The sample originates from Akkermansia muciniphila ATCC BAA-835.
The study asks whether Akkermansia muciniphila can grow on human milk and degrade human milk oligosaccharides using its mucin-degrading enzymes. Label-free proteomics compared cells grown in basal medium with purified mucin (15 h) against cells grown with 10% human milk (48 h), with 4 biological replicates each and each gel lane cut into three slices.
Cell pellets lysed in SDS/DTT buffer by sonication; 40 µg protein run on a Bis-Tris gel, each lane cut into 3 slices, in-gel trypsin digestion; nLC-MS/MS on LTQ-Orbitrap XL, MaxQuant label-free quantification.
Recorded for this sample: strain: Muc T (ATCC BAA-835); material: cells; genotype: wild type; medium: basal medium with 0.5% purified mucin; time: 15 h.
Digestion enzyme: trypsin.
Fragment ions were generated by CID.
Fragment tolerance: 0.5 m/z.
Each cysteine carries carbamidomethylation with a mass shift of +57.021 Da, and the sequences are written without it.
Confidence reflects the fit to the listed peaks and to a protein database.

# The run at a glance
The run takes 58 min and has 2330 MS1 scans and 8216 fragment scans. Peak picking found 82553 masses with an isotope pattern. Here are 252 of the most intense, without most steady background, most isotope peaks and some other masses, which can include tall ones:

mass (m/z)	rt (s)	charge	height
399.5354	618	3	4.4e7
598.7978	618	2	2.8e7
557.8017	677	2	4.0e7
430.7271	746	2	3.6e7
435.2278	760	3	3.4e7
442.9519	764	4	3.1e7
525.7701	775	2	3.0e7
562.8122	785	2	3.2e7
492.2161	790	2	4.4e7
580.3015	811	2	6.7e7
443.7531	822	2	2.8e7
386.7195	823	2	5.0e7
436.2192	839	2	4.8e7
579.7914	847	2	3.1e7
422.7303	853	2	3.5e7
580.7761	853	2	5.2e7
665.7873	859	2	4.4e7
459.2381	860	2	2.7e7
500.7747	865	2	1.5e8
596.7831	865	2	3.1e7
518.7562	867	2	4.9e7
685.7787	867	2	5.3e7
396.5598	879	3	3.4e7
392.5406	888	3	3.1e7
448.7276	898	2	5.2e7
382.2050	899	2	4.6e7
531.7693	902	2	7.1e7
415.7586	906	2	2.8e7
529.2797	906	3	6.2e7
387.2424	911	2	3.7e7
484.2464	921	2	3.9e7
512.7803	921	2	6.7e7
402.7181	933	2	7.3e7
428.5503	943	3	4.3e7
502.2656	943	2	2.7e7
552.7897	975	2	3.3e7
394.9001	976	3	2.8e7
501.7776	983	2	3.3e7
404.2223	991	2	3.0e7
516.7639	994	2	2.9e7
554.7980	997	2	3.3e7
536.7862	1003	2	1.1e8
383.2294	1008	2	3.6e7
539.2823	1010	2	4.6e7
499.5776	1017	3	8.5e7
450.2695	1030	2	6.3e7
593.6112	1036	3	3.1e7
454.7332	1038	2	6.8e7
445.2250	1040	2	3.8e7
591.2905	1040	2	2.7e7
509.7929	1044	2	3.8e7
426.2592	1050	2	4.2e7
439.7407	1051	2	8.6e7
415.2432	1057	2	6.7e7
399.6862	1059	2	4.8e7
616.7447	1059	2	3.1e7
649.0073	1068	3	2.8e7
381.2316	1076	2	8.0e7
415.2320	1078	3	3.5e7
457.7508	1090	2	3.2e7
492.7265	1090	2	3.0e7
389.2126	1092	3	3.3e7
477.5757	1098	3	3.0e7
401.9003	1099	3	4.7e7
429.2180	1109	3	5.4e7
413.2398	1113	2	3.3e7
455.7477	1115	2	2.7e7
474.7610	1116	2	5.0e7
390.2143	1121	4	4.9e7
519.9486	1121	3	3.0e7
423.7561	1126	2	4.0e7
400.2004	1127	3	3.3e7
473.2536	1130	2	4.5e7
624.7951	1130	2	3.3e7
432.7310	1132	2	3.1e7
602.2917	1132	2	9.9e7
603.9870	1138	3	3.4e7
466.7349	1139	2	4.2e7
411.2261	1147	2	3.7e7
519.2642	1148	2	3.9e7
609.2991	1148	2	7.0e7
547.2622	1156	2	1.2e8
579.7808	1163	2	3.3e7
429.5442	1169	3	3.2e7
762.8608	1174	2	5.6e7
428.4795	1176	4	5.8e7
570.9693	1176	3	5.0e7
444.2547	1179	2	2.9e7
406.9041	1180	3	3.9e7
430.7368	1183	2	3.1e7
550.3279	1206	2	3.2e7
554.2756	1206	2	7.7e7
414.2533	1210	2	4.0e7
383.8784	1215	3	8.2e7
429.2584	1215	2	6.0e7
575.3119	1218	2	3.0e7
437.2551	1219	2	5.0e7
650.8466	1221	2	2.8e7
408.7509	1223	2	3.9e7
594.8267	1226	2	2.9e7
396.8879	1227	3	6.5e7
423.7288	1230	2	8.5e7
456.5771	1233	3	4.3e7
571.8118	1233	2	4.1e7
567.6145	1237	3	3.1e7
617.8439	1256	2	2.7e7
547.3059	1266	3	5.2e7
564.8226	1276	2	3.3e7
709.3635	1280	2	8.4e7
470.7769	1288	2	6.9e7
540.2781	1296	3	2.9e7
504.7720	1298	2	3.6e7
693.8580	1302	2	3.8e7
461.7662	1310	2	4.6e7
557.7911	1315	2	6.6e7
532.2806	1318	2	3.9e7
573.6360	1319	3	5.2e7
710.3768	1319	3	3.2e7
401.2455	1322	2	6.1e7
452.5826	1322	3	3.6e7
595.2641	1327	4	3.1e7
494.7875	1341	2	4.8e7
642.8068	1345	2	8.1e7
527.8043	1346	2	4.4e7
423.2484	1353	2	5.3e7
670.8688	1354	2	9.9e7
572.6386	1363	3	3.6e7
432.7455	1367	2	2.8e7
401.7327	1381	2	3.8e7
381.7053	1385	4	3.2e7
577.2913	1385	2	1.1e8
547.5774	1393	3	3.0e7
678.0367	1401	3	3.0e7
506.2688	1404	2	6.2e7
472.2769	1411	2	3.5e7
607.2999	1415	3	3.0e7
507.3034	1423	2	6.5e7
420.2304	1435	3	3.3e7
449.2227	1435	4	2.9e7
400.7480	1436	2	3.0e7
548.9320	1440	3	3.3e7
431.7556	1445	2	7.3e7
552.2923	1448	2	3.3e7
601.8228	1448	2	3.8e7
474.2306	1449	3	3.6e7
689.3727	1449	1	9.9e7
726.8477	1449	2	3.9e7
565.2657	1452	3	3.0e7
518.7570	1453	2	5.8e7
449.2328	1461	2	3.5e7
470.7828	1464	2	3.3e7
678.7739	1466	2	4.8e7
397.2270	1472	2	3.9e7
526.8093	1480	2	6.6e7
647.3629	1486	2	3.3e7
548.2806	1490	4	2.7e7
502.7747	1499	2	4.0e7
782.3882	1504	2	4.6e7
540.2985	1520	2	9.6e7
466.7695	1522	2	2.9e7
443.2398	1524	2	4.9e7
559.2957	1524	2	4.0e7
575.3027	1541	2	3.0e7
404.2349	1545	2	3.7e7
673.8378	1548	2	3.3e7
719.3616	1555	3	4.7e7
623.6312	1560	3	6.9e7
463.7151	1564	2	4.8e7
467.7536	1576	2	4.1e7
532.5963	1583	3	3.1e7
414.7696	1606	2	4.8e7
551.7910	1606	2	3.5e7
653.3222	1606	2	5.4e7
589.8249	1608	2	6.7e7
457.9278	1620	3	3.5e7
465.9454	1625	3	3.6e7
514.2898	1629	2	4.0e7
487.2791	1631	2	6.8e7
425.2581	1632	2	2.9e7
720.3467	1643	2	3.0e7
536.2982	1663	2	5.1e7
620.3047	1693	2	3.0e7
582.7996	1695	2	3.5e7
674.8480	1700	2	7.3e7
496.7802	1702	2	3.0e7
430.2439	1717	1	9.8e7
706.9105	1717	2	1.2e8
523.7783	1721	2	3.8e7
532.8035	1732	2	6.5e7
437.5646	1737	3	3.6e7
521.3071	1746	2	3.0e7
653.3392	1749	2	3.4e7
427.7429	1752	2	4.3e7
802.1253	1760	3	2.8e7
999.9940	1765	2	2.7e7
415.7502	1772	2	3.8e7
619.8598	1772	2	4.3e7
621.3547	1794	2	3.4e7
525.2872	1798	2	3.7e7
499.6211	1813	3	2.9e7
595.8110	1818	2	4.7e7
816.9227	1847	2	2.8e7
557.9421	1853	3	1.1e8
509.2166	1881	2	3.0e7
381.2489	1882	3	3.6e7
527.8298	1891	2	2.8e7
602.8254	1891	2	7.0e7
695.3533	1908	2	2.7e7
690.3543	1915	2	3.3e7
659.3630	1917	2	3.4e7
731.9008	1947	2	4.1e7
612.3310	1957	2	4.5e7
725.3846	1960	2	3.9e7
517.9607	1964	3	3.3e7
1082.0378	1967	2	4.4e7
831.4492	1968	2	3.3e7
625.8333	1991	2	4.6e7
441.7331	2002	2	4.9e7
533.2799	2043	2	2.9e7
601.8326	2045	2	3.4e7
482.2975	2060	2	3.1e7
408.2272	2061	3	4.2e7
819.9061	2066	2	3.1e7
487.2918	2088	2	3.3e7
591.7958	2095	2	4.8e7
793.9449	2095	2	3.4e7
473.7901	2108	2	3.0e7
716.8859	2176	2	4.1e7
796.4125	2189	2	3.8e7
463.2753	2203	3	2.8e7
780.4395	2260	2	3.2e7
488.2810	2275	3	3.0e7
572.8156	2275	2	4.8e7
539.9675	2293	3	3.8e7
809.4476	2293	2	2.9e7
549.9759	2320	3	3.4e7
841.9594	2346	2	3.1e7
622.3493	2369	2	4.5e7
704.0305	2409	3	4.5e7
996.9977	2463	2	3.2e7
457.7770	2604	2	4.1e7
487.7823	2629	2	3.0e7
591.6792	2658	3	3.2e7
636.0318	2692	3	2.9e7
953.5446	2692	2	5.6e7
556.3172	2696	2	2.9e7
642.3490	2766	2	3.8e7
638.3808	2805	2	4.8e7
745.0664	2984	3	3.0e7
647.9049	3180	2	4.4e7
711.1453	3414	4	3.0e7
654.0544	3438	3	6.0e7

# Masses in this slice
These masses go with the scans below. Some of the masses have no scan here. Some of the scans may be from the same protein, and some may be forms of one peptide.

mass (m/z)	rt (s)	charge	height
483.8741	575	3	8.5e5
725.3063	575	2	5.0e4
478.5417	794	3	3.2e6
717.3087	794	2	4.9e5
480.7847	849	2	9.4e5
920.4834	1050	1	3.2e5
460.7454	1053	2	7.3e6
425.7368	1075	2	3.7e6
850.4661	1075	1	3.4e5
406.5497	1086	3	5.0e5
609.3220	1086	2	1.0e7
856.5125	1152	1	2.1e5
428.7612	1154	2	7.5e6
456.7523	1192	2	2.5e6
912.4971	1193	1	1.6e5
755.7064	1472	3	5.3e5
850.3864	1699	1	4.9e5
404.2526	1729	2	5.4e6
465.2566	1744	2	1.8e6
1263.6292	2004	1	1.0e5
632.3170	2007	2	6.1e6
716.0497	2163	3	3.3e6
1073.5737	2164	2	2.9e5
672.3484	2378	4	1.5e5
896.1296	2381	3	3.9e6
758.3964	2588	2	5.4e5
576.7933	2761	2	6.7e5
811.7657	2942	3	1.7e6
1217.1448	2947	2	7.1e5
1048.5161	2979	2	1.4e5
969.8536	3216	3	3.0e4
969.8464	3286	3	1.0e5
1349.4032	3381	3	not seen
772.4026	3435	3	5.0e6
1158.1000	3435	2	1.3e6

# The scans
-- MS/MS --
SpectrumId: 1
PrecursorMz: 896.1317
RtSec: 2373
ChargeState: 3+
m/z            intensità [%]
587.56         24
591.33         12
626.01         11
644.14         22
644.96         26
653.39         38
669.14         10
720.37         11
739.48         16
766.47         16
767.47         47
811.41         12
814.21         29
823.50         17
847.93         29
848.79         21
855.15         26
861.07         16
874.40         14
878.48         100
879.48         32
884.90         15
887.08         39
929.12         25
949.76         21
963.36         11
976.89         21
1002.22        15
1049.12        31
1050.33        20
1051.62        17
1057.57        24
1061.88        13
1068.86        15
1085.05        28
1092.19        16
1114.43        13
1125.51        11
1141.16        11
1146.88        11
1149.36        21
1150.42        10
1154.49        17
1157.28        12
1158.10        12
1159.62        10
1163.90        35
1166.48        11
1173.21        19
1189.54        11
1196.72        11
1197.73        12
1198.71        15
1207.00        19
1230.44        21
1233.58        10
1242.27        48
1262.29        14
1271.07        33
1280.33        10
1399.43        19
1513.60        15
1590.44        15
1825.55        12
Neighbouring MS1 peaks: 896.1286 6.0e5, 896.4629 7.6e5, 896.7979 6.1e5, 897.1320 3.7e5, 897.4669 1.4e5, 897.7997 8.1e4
Assignment: AATELNTELQKAENPVEQFNAIAGK, high
Interpreted peaks: [(1242.27, "b23++"), (1271.07, "b24++"), (929.12, "y17++"), (587.56, "y11++"), (1207.00, "b22++"), (1158.10, "y21++"), (1233.58, "b23-H2O++")]

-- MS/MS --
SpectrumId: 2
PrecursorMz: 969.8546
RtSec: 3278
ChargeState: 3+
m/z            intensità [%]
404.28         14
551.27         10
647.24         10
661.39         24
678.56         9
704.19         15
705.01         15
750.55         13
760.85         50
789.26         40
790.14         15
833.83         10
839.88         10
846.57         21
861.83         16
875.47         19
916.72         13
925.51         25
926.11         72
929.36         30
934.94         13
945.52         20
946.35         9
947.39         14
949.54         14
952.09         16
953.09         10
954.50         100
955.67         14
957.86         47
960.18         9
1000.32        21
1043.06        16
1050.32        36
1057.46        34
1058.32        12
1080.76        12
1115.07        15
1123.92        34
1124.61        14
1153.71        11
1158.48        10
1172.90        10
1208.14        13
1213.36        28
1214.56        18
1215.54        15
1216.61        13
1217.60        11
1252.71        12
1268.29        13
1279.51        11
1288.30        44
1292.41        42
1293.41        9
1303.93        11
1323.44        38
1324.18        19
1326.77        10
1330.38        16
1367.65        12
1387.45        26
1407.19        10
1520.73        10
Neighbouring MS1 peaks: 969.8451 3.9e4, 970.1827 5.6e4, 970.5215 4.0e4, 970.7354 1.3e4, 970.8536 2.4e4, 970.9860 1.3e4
Assignment: LCVPDRPVIPFIIGDGTGPEIWAAASR, fairly high
Interpreted peaks: [(954.50, "b18++"), (926.11, "b17++"), (760.85, "b13++"), (1288.30, "b24++"), (789.26, "b14++"), (1323.44, "b25++"), (1050.32, "b9+"), (1057.46, "y10+"), (1123.92, "b21++"), (929.36, "y18++"), (1387.45, "y14+"), (661.39, "y6+"), (1000.32, "y9+"), (945.52, "b18-H2O++"), (875.47, "b16++"), (1330.38, "y13+"), (704.19, "b12++"), (1115.07, "b21-H2O++"), (404.28, "y4+"), (1208.14, "b22-H2O++"), (1268.29, "y24++"), (750.55, "y15++"), (1058.32, "y10+ isotope"), (1252.71, "b23++"), (1520.73, "b13+"), (1158.48, "y11+")]

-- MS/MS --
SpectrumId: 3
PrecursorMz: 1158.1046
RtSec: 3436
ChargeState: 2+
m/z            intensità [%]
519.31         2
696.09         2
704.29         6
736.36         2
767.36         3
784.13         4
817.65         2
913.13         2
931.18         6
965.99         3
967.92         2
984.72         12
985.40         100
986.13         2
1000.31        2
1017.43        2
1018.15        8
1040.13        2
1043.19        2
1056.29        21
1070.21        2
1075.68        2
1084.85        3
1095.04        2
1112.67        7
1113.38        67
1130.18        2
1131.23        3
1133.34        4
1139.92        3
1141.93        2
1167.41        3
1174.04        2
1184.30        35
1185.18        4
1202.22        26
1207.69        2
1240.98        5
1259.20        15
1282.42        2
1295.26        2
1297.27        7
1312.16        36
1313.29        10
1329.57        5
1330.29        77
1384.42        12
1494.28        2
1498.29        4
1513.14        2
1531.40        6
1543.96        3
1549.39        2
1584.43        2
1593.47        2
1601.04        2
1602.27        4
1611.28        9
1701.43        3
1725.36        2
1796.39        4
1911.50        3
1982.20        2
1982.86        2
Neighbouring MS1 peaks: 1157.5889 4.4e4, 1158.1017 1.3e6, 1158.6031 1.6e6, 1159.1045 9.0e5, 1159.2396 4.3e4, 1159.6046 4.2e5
Assignment: SANLLDVAFSLAGAPALNADADAK, high
Interpreted peaks: [(985.40, "y10+"), (1330.29, "b14+"), (1113.38, "y12+"), (1184.30, "y13+"), (1202.22, "b12+"), (1056.29, "y11+"), (1259.20, "b13+"), (1384.42, "y15+"), (1018.15, "b10+"), (1297.27, "y14+"), (704.29, "y7+"), (1531.40, "y16+"), (931.18, "b9+"), (1185.18, "y13+ isotope"), (784.13, "b8+"), (1131.23, "b11+"), (1701.43, "y18+"), (1167.41, "y13-NH3+"), (1593.47, "b17-H2O+"), (1982.86, "b21+"), (913.13, "b9-H2O+"), (696.09, "b7-NH3+")]

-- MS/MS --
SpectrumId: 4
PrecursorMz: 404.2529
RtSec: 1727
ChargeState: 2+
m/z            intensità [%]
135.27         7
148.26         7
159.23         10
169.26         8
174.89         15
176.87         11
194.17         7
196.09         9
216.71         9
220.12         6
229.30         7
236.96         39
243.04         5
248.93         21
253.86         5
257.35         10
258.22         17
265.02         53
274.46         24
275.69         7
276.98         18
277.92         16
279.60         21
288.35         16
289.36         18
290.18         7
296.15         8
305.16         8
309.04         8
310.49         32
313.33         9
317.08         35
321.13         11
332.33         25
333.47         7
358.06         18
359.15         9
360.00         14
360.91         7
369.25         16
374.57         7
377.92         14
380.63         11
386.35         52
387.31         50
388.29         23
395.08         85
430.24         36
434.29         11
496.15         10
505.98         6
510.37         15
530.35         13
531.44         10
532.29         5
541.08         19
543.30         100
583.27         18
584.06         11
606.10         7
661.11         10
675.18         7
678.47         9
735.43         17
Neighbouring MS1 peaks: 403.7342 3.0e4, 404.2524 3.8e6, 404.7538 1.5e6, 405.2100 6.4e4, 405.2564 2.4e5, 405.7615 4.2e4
Assignment: TYLIGIK, low
Interpreted peaks: [(543.30, "y5+"), (395.08, "precursor-H2O++"), (265.02, "b2+"), (236.96, "a2+"), (430.24, "y4+"), (317.08, "y3+"), (360.00, "b3-H2O+"), (243.04, "y2-NH3+")]

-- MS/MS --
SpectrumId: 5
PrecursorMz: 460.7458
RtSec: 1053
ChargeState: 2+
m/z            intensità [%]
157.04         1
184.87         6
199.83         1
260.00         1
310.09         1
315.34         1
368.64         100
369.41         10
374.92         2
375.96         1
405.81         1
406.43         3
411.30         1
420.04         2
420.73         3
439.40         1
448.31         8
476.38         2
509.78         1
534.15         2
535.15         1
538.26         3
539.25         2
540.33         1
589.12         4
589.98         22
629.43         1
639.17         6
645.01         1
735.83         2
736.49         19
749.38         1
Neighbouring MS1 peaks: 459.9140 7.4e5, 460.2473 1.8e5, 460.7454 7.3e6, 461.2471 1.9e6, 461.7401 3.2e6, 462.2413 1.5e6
Assignment: ALPYETAR, fairly high
Interpreted peaks: [(368.64, "y6++"), (736.49, "y6+"), (184.87, "b2+"), (639.17, "y5+"), (476.38, "y4+")]

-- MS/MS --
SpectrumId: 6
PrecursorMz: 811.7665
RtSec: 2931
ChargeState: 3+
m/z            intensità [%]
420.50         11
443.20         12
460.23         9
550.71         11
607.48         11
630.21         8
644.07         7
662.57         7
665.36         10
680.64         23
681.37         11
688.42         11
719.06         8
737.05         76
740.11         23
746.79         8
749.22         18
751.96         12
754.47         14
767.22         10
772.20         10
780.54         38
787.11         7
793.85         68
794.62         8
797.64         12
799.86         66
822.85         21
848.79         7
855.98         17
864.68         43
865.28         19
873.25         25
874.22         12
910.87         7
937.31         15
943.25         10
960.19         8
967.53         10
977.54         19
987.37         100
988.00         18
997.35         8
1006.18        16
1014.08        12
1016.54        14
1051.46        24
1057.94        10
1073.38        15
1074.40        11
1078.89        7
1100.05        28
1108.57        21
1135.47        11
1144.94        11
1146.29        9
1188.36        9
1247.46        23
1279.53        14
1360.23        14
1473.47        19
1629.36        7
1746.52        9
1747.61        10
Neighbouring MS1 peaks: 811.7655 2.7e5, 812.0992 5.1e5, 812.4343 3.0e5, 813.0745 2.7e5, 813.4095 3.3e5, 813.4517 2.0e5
Assignment: TASYGPFVNPNVLLSSVNLQNAK, fairly high
Interpreted peaks: [(987.37, "b19++"), (737.05, "b14++"), (864.68, "b17-H2O++"), (780.54, "b15++"), (873.25, "y8+"), (1051.46, "b20++"), (1247.46, "b12+"), (680.64, "b13++"), (1108.57, "b21++"), (977.54, "y18++"), (1473.47, "b14+"), (749.22, "y14++"), (1006.18, "y19++"), (937.31, "b9+"), (1073.38, "y10+"), (874.22, "y8+ isotope"), (1074.40, "y10+ isotope"), (943.25, "y9-NH3+"), (960.19, "y9+")]

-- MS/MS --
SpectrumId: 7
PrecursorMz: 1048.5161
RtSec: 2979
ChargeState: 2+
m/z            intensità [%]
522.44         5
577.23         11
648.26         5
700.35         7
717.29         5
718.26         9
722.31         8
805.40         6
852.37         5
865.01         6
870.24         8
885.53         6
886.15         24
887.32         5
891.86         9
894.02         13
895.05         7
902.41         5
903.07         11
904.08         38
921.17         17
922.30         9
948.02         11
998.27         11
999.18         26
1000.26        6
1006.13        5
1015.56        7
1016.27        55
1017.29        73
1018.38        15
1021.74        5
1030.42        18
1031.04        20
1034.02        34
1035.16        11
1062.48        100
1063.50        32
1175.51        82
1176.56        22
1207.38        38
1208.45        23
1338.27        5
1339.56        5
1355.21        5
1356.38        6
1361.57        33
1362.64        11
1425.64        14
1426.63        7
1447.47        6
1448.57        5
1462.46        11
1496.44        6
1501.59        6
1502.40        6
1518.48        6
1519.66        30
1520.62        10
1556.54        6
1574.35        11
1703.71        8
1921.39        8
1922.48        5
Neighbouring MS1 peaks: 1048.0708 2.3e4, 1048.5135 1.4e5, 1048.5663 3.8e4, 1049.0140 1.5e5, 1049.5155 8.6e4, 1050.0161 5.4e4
Assignment: SFDNLGTWLPNETVEAFR, fairly high
Interpreted peaks: [(1062.48, "y9+"), (1175.51, "y10+"), (1017.29, "b9-NH3+"), (1016.27, "b9-H2O+"), (904.08, "b8-NH3+"), (1361.57, "y11+"), (1063.50, "y9+ isotope"), (1519.66, "y13+"), (1176.56, "y10+ isotope"), (921.17, "b8+"), (1018.38, "b9-NH3+ isotope"), (577.23, "b5+"), (1462.46, "y12+"), (1362.64, "y11+ isotope"), (903.07, "b8-H2O+"), (1520.62, "y13+ isotope"), (718.26, "b7-NH3+"), (922.30, "b8+ isotope"), (722.31, "y6+"), (1703.71, "b15+"), (1501.59, "y13-H2O+"), (1502.40, "y13-H2O+ isotope"), (865.01, "y15-H2O++"), (1356.38, "b12-H2O+"), (1556.54, "b14-H2O+"), (717.29, "b7-H2O+")]

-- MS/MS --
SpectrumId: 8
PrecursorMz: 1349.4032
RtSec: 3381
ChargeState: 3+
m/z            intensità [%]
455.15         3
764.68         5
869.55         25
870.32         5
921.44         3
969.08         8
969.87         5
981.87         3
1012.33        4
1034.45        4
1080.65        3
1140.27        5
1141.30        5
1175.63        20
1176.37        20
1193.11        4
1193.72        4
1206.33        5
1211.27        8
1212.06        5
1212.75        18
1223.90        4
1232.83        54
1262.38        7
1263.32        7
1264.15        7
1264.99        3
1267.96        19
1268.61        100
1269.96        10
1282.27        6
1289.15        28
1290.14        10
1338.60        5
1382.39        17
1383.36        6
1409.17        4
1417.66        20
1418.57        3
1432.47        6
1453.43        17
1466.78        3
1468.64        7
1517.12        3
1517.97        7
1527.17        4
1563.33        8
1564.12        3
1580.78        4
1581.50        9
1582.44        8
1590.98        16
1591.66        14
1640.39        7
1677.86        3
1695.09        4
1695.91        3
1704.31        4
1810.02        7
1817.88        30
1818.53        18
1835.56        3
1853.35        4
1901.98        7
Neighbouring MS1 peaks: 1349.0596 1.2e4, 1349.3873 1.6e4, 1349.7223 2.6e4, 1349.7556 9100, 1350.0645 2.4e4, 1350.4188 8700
Assignment: ELPAPEEVFQAASVINPGQMAQPINTGDGILLTQLVKR picked at isotope +1, fairly high
Interpreted peaks: [(1268.61, "y36+++"), (1232.83, "y23++"), (1817.88, "y34++"), (1289.15, "y24++"), (869.55, "y16++"), (1417.66, "y27++"), (1175.63, "y22++"), (1212.75, "y34+++"), (1453.43, "y28++ or b28++"), (1382.39, "y26++"), (1590.98, "y30++"), (1640.39, "y31++"), (1901.98, "y36++"), (1468.64, "b14+"), (1338.60, "y25++"), (764.68, "y14++"), (1034.45, "y19++"), (1193.72, "b11-H2O+"), (1853.35, "y35++"), (1677.86, "b16-H2O+")]

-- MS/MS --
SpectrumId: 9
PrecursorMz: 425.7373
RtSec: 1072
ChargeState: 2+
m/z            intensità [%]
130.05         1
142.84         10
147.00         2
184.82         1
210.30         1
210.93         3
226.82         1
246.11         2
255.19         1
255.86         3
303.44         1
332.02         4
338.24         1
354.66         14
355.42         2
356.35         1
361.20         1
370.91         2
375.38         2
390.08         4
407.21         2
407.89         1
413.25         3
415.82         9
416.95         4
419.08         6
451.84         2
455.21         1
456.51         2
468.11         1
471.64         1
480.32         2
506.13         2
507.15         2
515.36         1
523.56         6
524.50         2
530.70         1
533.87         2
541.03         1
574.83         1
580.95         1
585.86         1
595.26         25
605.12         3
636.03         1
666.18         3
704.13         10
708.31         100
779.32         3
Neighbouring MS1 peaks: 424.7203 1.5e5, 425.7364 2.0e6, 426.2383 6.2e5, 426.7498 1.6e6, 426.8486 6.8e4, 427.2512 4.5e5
Assignment: AAIDYAVK, high
Interpreted peaks: [(708.31, "y6+"), (595.26, "y5+"), (354.66, "y6++"), (704.13, "b7+"), (142.84, "b2+"), (390.08, "y7++"), (605.12, "b6+"), (779.32, "y7+"), (246.11, "y2+"), (147.00, "y1+"), (480.32, "y4+"), (370.91, "b4+")]

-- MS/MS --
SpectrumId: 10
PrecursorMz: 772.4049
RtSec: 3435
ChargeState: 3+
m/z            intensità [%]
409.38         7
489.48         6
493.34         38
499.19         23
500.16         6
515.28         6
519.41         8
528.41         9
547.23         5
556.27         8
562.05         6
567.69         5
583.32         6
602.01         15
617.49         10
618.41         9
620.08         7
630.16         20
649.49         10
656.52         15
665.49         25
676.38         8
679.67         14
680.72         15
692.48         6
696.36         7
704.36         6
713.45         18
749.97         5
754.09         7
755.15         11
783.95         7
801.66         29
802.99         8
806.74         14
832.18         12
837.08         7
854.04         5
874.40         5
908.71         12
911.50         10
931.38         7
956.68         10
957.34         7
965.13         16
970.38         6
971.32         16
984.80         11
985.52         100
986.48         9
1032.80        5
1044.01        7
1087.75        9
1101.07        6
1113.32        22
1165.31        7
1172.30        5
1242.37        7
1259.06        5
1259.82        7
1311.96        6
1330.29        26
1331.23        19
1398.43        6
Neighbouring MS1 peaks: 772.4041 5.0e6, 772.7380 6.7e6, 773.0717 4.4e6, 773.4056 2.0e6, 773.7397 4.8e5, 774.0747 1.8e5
The same neutral mass as scan 3, in a different charge state and at about the same time. The peaks in common include that scan's b9+, y7+ and y10+.
Assignment: SANLLDVAFSLAGAPALNADADAK, high
Interpreted peaks: [(985.52, "y10+"), (493.34, "y10++"), (801.66, "y17++"), (499.19, "b5+"), (1113.32, "y12+ or b11-H2O+"), (630.16, "b13++"), (713.45, "b7+"), (602.01, "b12++"), (806.74, "b17++"), (908.71, "y19++"), (649.49, "y14++"), (956.68, "b20++ or y20-H2O++"), (986.48, "y10+ isotope"), (519.41, "y5+"), (931.38, "b9+"), (696.36, "b7-NH3+"), (500.16, "b5+ isotope"), (704.36, "y7+"), (749.97, "b16++")]

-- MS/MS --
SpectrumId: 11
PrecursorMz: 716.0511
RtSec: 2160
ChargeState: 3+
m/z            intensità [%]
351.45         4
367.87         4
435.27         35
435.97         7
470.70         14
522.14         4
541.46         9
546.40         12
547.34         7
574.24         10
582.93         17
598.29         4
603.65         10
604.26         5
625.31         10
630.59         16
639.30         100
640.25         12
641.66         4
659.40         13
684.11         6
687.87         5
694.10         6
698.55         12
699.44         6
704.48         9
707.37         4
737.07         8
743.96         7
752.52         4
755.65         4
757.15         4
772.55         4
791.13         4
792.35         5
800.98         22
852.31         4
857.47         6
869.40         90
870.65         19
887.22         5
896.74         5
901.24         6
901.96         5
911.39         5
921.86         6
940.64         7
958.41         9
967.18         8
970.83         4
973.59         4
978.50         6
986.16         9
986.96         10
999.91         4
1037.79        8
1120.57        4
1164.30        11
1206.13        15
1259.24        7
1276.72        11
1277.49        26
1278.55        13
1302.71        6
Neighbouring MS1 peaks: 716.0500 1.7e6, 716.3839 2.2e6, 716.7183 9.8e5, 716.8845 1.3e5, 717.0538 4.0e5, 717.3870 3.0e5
Assignment: ACITQYKVEIAPILNQER, high
Interpreted peaks: [(639.30, "b11++ or y16+++"), (869.40, "y7+"), (435.27, "y7++"), (1277.49, "b11+"), (800.98, "b14++"), (582.93, "y10-H2O++"), (470.70, "y8++ or y12+++"), (659.40, "y5+"), (1278.55, "b11+ isotope"), (546.40, "y4+"), (603.65, "b10++"), (986.96, "b17++"), (574.24, "b5+"), (958.41, "y16++"), (940.64, "y8+"), (921.86, "b16++"), (687.87, "b12++"), (772.55, "y6+")]

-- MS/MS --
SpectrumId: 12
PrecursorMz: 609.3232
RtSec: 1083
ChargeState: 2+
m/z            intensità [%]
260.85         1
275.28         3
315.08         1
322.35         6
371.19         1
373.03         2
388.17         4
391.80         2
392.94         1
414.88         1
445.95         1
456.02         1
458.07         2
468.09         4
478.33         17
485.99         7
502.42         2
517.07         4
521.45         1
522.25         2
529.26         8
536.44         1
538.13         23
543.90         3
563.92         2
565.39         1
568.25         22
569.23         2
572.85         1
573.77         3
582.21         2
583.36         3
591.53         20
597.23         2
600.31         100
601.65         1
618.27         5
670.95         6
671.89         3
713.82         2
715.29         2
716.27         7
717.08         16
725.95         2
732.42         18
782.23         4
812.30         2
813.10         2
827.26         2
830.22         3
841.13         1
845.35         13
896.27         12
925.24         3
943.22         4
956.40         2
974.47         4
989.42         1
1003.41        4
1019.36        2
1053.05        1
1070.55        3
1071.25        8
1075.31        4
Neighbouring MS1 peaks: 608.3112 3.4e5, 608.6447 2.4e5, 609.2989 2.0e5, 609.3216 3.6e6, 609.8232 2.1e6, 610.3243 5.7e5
Assignment: AATELNTELQK, high
Interpreted peaks: [(600.31, "precursor-H2O++"), (538.13, "y9++"), (732.42, "y6+"), (845.35, "y7+"), (1071.25, "b10+"), (485.99, "b5+"), (618.27, "y5+"), (974.47, "y8+"), (468.09, "b5-H2O+"), (943.22, "b9+"), (1075.31, "y9+"), (388.17, "y3+"), (517.07, "y4+"), (573.77, "y10++"), (830.22, "b8+"), (925.24, "b9-H2O+"), (715.29, "y6-NH3+"), (373.03, "b4+"), (812.30, "b8-H2O+")]

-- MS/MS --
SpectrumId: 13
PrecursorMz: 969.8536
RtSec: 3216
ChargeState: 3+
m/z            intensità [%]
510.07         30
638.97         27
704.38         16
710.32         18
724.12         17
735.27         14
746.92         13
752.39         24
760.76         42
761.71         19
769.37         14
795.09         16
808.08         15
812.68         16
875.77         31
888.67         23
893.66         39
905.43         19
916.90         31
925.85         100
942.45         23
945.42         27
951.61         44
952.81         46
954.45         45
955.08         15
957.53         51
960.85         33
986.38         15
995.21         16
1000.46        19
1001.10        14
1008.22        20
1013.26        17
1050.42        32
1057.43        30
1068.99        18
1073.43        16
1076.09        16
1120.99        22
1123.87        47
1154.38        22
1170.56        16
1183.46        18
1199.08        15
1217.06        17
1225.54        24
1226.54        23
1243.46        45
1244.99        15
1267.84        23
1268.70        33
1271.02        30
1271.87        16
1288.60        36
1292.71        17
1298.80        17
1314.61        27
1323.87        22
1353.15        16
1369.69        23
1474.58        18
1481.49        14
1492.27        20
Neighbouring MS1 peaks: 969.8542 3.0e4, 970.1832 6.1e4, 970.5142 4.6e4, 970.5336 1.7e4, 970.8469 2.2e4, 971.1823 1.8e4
Same precursor as scan 2. Recurring here: that scan's b16++, b17++, b18++, b21++, b24++, b25++, y9+ and y10+.
Assignment: LCVPDRPVIPFIIGDGTGPEIWAAASR, fairly high
Interpreted peaks: [(925.85, "b17++"), (1123.87, "b21++"), (954.45, "b18++"), (760.76, "b13++"), (1288.60, "b24++"), (1050.42, "b9+"), (875.77, "b16++"), (1057.43, "y10+"), (1323.87, "b25++"), (1000.46, "y9+"), (1217.06, "b22++"), (704.38, "b12++"), (986.38, "y19++")]

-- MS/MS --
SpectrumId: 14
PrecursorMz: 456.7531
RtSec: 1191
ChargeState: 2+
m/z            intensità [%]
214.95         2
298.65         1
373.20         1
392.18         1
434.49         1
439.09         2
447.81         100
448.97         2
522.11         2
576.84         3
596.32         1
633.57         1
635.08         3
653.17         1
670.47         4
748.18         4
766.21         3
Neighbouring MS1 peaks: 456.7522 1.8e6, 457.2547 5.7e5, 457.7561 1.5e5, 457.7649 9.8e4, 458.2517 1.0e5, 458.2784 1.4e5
Assignment: ELCHLLK, high
Interpreted peaks: [(447.81, "precursor-H2O++"), (748.18, "b6-H2O+"), (670.47, "y5+"), (766.21, "b6+"), (635.08, "b5-H2O+"), (373.20, "y3+")]

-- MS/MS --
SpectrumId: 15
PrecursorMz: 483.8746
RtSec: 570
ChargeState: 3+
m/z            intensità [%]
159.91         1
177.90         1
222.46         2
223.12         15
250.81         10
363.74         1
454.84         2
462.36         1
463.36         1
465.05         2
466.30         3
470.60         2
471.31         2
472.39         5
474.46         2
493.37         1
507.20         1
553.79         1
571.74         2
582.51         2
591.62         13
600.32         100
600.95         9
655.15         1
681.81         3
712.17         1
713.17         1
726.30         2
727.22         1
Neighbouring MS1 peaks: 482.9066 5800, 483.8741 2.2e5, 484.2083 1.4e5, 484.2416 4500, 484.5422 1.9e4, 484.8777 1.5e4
Assignment: SYGEKDYNNM[Oxidation]GR, fairly high
Interpreted peaks: [(600.32, "y10++"), (223.12, "a2+"), (591.62, "y10-H2O++ or y10-NH3++"), (250.81, "b2+"), (681.81, "y11++"), (571.74, "y9++")]

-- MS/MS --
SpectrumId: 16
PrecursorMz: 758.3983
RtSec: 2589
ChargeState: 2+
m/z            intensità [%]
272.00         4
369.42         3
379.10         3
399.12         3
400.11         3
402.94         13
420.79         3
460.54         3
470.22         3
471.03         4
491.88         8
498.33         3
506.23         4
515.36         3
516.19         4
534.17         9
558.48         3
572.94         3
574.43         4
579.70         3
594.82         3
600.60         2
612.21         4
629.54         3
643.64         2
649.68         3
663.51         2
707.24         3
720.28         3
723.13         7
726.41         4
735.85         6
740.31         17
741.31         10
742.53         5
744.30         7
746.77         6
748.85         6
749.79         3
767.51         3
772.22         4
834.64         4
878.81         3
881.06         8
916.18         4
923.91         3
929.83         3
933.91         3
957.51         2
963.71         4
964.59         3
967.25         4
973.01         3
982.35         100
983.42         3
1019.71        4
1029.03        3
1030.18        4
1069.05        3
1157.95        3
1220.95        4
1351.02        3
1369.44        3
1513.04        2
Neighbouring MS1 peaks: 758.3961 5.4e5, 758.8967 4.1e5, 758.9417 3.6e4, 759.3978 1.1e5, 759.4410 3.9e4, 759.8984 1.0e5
Assignment: EYGALPIGDGPWLK, high
Interpreted peaks: [(982.35, "y9+"), (402.94, "b4-H2O+"), (534.17, "b5+"), (491.88, "y9++"), (744.30, "b7+"), (612.21, "y12++"), (506.23, "a5+"), (772.22, "y7+"), (916.18, "b9+"), (516.19, "b5-H2O+"), (983.42, "y9+ isotope")]

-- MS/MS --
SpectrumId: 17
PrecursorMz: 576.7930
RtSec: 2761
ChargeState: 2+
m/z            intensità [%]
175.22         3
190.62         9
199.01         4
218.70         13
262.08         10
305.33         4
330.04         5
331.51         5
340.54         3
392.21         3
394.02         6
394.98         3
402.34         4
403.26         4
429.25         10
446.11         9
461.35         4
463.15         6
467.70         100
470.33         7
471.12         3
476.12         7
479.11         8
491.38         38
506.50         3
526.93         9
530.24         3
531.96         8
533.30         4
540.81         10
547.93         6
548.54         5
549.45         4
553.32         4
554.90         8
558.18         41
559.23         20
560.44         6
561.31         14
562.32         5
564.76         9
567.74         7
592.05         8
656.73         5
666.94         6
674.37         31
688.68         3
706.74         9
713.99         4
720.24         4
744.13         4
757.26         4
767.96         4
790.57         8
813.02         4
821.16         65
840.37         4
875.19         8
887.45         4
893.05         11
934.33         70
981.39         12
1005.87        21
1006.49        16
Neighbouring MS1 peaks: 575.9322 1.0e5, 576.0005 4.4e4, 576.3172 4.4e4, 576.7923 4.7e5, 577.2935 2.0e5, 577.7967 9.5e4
Assignment: SMIM[Oxidation]LDWLK, high
Interpreted peaks: [(467.70, "y7++"), (934.33, "y7+"), (821.16, "y6+"), (674.37, "y5+"), (1006.49, "b8+"), (561.31, "y4+"), (218.70, "b2+"), (893.05, "b7+"), (446.11, "y3+"), (592.05, "b5+"), (479.11, "b4+"), (875.19, "b7-H2O+"), (562.32, "y4+ isotope")]

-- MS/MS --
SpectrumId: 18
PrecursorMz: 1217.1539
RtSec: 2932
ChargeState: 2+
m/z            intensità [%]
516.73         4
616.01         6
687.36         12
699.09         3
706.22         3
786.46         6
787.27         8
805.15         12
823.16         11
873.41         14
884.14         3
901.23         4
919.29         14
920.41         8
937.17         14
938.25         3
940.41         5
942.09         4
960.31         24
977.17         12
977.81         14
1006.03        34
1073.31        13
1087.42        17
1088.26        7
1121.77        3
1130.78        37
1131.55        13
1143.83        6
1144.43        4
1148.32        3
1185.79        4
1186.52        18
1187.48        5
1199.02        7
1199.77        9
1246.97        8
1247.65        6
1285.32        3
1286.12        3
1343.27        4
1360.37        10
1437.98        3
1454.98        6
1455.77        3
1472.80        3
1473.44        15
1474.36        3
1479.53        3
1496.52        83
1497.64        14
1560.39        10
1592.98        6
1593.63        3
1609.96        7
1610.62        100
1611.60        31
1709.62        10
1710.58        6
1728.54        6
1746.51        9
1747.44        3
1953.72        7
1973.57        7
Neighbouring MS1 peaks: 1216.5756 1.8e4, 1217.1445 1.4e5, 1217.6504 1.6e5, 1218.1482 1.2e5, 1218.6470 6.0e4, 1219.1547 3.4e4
Same neutral mass as scan 6, in a different charge state and at about the same time. Shared peaks include scan 6's b9+, b14+, y8+, y9+, y10+, y18++ and y19++.
Assignment: TASYGPFVNPNVLLSSVNLQNAK, fairly high
Interpreted peaks: [(1610.62, "y15+"), (1496.52, "y14+"), (1130.78, "y21++"), (1006.03, "y19++"), (1611.60, "y15+ isotope"), (960.31, "y9+"), (1186.52, "y11+"), (1087.42, "y20++"), (1473.44, "b14+"), (919.29, "b9-H2O+"), (937.17, "b9+"), (977.81, "y18++"), (1497.64, "y14+ isotope"), (873.41, "y8+"), (1073.31, "y10+"), (805.15, "b8-H2O+"), (687.36, "y6+"), (823.16, "b8+"), (1560.39, "b15+"), (1360.37, "b13+"), (1709.62, "y16+"), (1746.51, "b17+"), (920.41, "b9-H2O+ isotope"), (1953.72, "y18+"), (1728.54, "b17-H2O+"), (1710.58, "y16+ isotope"), (1187.48, "y11+ isotope"), (1343.27, "b13-NH3+"), (1285.32, "y12+"), (1593.63, "y15-NH3+"), (1479.53, "y14-NH3+"), (938.25, "b9+ isotope"), (706.22, "b7-H2O+"), (1148.32, "b11+"), (1474.36, "b14+ isotope"), (1286.12, "y12+ isotope"), (1747.44, "b17+ isotope")]

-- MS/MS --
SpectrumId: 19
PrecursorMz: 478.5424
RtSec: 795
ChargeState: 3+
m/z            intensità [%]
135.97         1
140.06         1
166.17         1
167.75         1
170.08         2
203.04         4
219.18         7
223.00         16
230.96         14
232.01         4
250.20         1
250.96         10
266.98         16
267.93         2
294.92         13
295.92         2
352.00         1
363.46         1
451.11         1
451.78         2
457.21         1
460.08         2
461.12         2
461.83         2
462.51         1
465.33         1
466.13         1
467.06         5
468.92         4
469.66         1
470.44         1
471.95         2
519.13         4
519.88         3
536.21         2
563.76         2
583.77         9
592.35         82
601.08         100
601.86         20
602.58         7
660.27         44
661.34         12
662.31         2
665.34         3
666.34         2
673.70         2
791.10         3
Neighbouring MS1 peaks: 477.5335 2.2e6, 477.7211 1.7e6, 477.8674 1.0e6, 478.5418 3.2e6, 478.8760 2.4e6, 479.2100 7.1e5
Against scan 15, the neutral mass is about 16.00 Da lighter. Recurring here: scan 15's b2+. Shifted by that mass, divided by the ion's charge: scan 15's y9++ to 563.76, y10++ to 592.35.
Assignment: SYGEKDYNNMGR, high
Interpreted peaks: [(592.35, "y10++"), (223.00, "a2+"), (250.96, "b2+"), (460.08, "y4-NH3+"), (563.76, "y9++")]

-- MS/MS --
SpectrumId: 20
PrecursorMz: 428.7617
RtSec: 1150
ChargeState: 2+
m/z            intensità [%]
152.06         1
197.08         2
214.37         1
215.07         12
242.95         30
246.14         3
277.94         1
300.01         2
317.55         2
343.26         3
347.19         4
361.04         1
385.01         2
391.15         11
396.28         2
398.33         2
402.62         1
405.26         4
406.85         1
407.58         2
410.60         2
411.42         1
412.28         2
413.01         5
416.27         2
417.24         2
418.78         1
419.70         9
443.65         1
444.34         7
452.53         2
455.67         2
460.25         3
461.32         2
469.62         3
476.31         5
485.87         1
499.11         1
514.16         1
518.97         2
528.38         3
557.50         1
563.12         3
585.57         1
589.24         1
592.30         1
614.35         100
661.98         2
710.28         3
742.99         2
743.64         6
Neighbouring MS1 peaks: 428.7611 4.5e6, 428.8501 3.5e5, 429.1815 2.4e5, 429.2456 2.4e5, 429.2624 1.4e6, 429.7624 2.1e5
Assignment: LEGITPVK, high
Interpreted peaks: [(614.35, "y6+"), (242.95, "b2+"), (215.07, "a2+"), (419.70, "precursor-H2O++"), (444.34, "y4+"), (413.01, "b4+"), (710.28, "b7+"), (343.26, "y3+"), (246.14, "y2+"), (300.01, "b3+")]

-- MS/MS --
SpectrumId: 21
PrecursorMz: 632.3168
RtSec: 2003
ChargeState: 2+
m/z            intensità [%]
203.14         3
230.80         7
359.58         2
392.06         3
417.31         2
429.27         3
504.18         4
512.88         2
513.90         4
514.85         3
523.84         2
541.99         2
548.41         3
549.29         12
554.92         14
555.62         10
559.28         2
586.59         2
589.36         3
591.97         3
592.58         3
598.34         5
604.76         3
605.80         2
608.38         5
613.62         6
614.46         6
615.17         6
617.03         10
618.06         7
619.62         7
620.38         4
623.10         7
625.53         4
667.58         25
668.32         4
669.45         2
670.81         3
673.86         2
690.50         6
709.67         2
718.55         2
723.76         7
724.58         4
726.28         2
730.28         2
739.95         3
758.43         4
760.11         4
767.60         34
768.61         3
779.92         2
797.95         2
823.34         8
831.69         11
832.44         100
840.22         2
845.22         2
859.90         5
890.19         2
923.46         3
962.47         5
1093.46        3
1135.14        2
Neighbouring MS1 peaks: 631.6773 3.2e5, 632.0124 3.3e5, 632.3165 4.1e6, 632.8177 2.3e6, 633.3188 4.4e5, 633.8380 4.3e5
Assignment: GLMEDTISLER, fairly high
Interpreted peaks: [(617.03, "y5+"), (760.11, "b7+"), (504.18, "y4+"), (1093.46, "y9+")]

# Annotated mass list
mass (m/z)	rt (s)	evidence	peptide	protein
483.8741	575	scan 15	SYGEKDYNNM[Oxidation]GR	Uncharacterized protein (B2ULN2)
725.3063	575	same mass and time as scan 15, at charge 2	SYGEKDYNNM[Oxidation]GR	Uncharacterized protein (B2ULN2)
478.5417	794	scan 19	SYGEKDYNNMGR	Uncharacterized protein (B2ULN2)
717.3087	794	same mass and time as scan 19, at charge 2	SYGEKDYNNMGR	Uncharacterized protein (B2ULN2)
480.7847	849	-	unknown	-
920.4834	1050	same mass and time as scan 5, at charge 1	ALPYETAR	Uncharacterized protein (B2ULN2)
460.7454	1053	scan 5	ALPYETAR	Uncharacterized protein (B2ULN2)
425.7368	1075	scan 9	AAIDYAVK	Isocitrate dehydrogenase [NADP] (B2UN83)
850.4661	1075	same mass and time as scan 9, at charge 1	AAIDYAVK	Isocitrate dehydrogenase [NADP] (B2UN83)
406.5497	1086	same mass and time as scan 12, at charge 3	AATELNTELQK	Uncharacterized protein (B2ULN2)
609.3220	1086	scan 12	AATELNTELQK	Uncharacterized protein (B2ULN2)
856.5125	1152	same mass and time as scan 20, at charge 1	LEGITPVK	Uncharacterized protein (B2ULN2)
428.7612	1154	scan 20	LEGITPVK	Uncharacterized protein (B2ULN2)
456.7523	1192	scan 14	ELCHLLK	Uncharacterized protein (B2ULN2)
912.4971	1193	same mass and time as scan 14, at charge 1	ELCHLLK	Uncharacterized protein (B2ULN2)
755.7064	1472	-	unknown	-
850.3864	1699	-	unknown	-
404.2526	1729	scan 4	TYLIGIK (uncertain)	Isocitrate dehydrogenase [NADP] (B2UN83), if the peptide is right
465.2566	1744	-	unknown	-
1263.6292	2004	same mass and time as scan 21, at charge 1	GLMEDTISLER	Uncharacterized protein (B2ULN2)
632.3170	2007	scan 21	GLMEDTISLER	Uncharacterized protein (B2ULN2)
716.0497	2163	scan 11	ACITQYKVEIAPILNQER	Uncharacterized protein (B2ULN2)
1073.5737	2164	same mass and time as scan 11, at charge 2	ACITQYKVEIAPILNQER	Uncharacterized protein (B2ULN2)
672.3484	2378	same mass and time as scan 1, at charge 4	AATELNTELQKAENPVEQFNAIAGK	Uncharacterized protein (B2ULN2)
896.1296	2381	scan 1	AATELNTELQKAENPVEQFNAIAGK	Uncharacterized protein (B2ULN2)
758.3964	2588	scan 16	EYGALPIGDGPWLK	Isocitrate dehydrogenase [NADP] (B2UN83)
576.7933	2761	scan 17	SMIM[Oxidation]LDWLK	Uncharacterized protein (B2ULN2)
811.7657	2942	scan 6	TASYGPFVNPNVLLSSVNLQNAK	Uncharacterized protein (B2ULN2)
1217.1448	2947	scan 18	TASYGPFVNPNVLLSSVNLQNAK	Uncharacterized protein (B2ULN2)
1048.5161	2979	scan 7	SFDNLGTWLPNETVEAFR	Isocitrate dehydrogenase [NADP] (B2UN83)
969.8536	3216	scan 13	LCVPDRPVIPFIIGDGTGPEIWAAASR	Isocitrate dehydrogenase [NADP] (B2UN83)
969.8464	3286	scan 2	LCVPDRPVIPFIIGDGTGPEIWAAASR	Isocitrate dehydrogenase [NADP] (B2UN83)
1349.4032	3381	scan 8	ELPAPEEVFQAASVINPGQMAQPINTGDGILLTQLVKR picked at isotope +1	Uncharacterized protein (B2ULN2)
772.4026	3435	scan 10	SANLLDVAFSLAGAPALNADADAK	Uncharacterized protein (B2ULN2)
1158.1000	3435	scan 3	SANLLDVAFSLAGAPALNADADAK	Uncharacterized protein (B2ULN2)

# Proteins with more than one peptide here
- Scans 1, 3, 5, 6, 8, 10, 11, 12, 14, 15, 17, 18, 19, 20 and 21: 12 peptides of Uncharacterized protein (Amuc_1599, B2ULN2). These scans cover residues 50-61, 90-96, 170-180, 342-365, 395-410, 429-453, 458-480, 502-539 and 565-591 of its 591 residues.
- Scans 2, 7, 9, 13 and 16: 4 peptides of Isocitrate dehydrogenase [NADP] (Amuc_1880, B2UN83). These scans cover residues 22-48, 75-92, 213-220 and 253-266 of its 415 residues. Scan 4 may belong here too.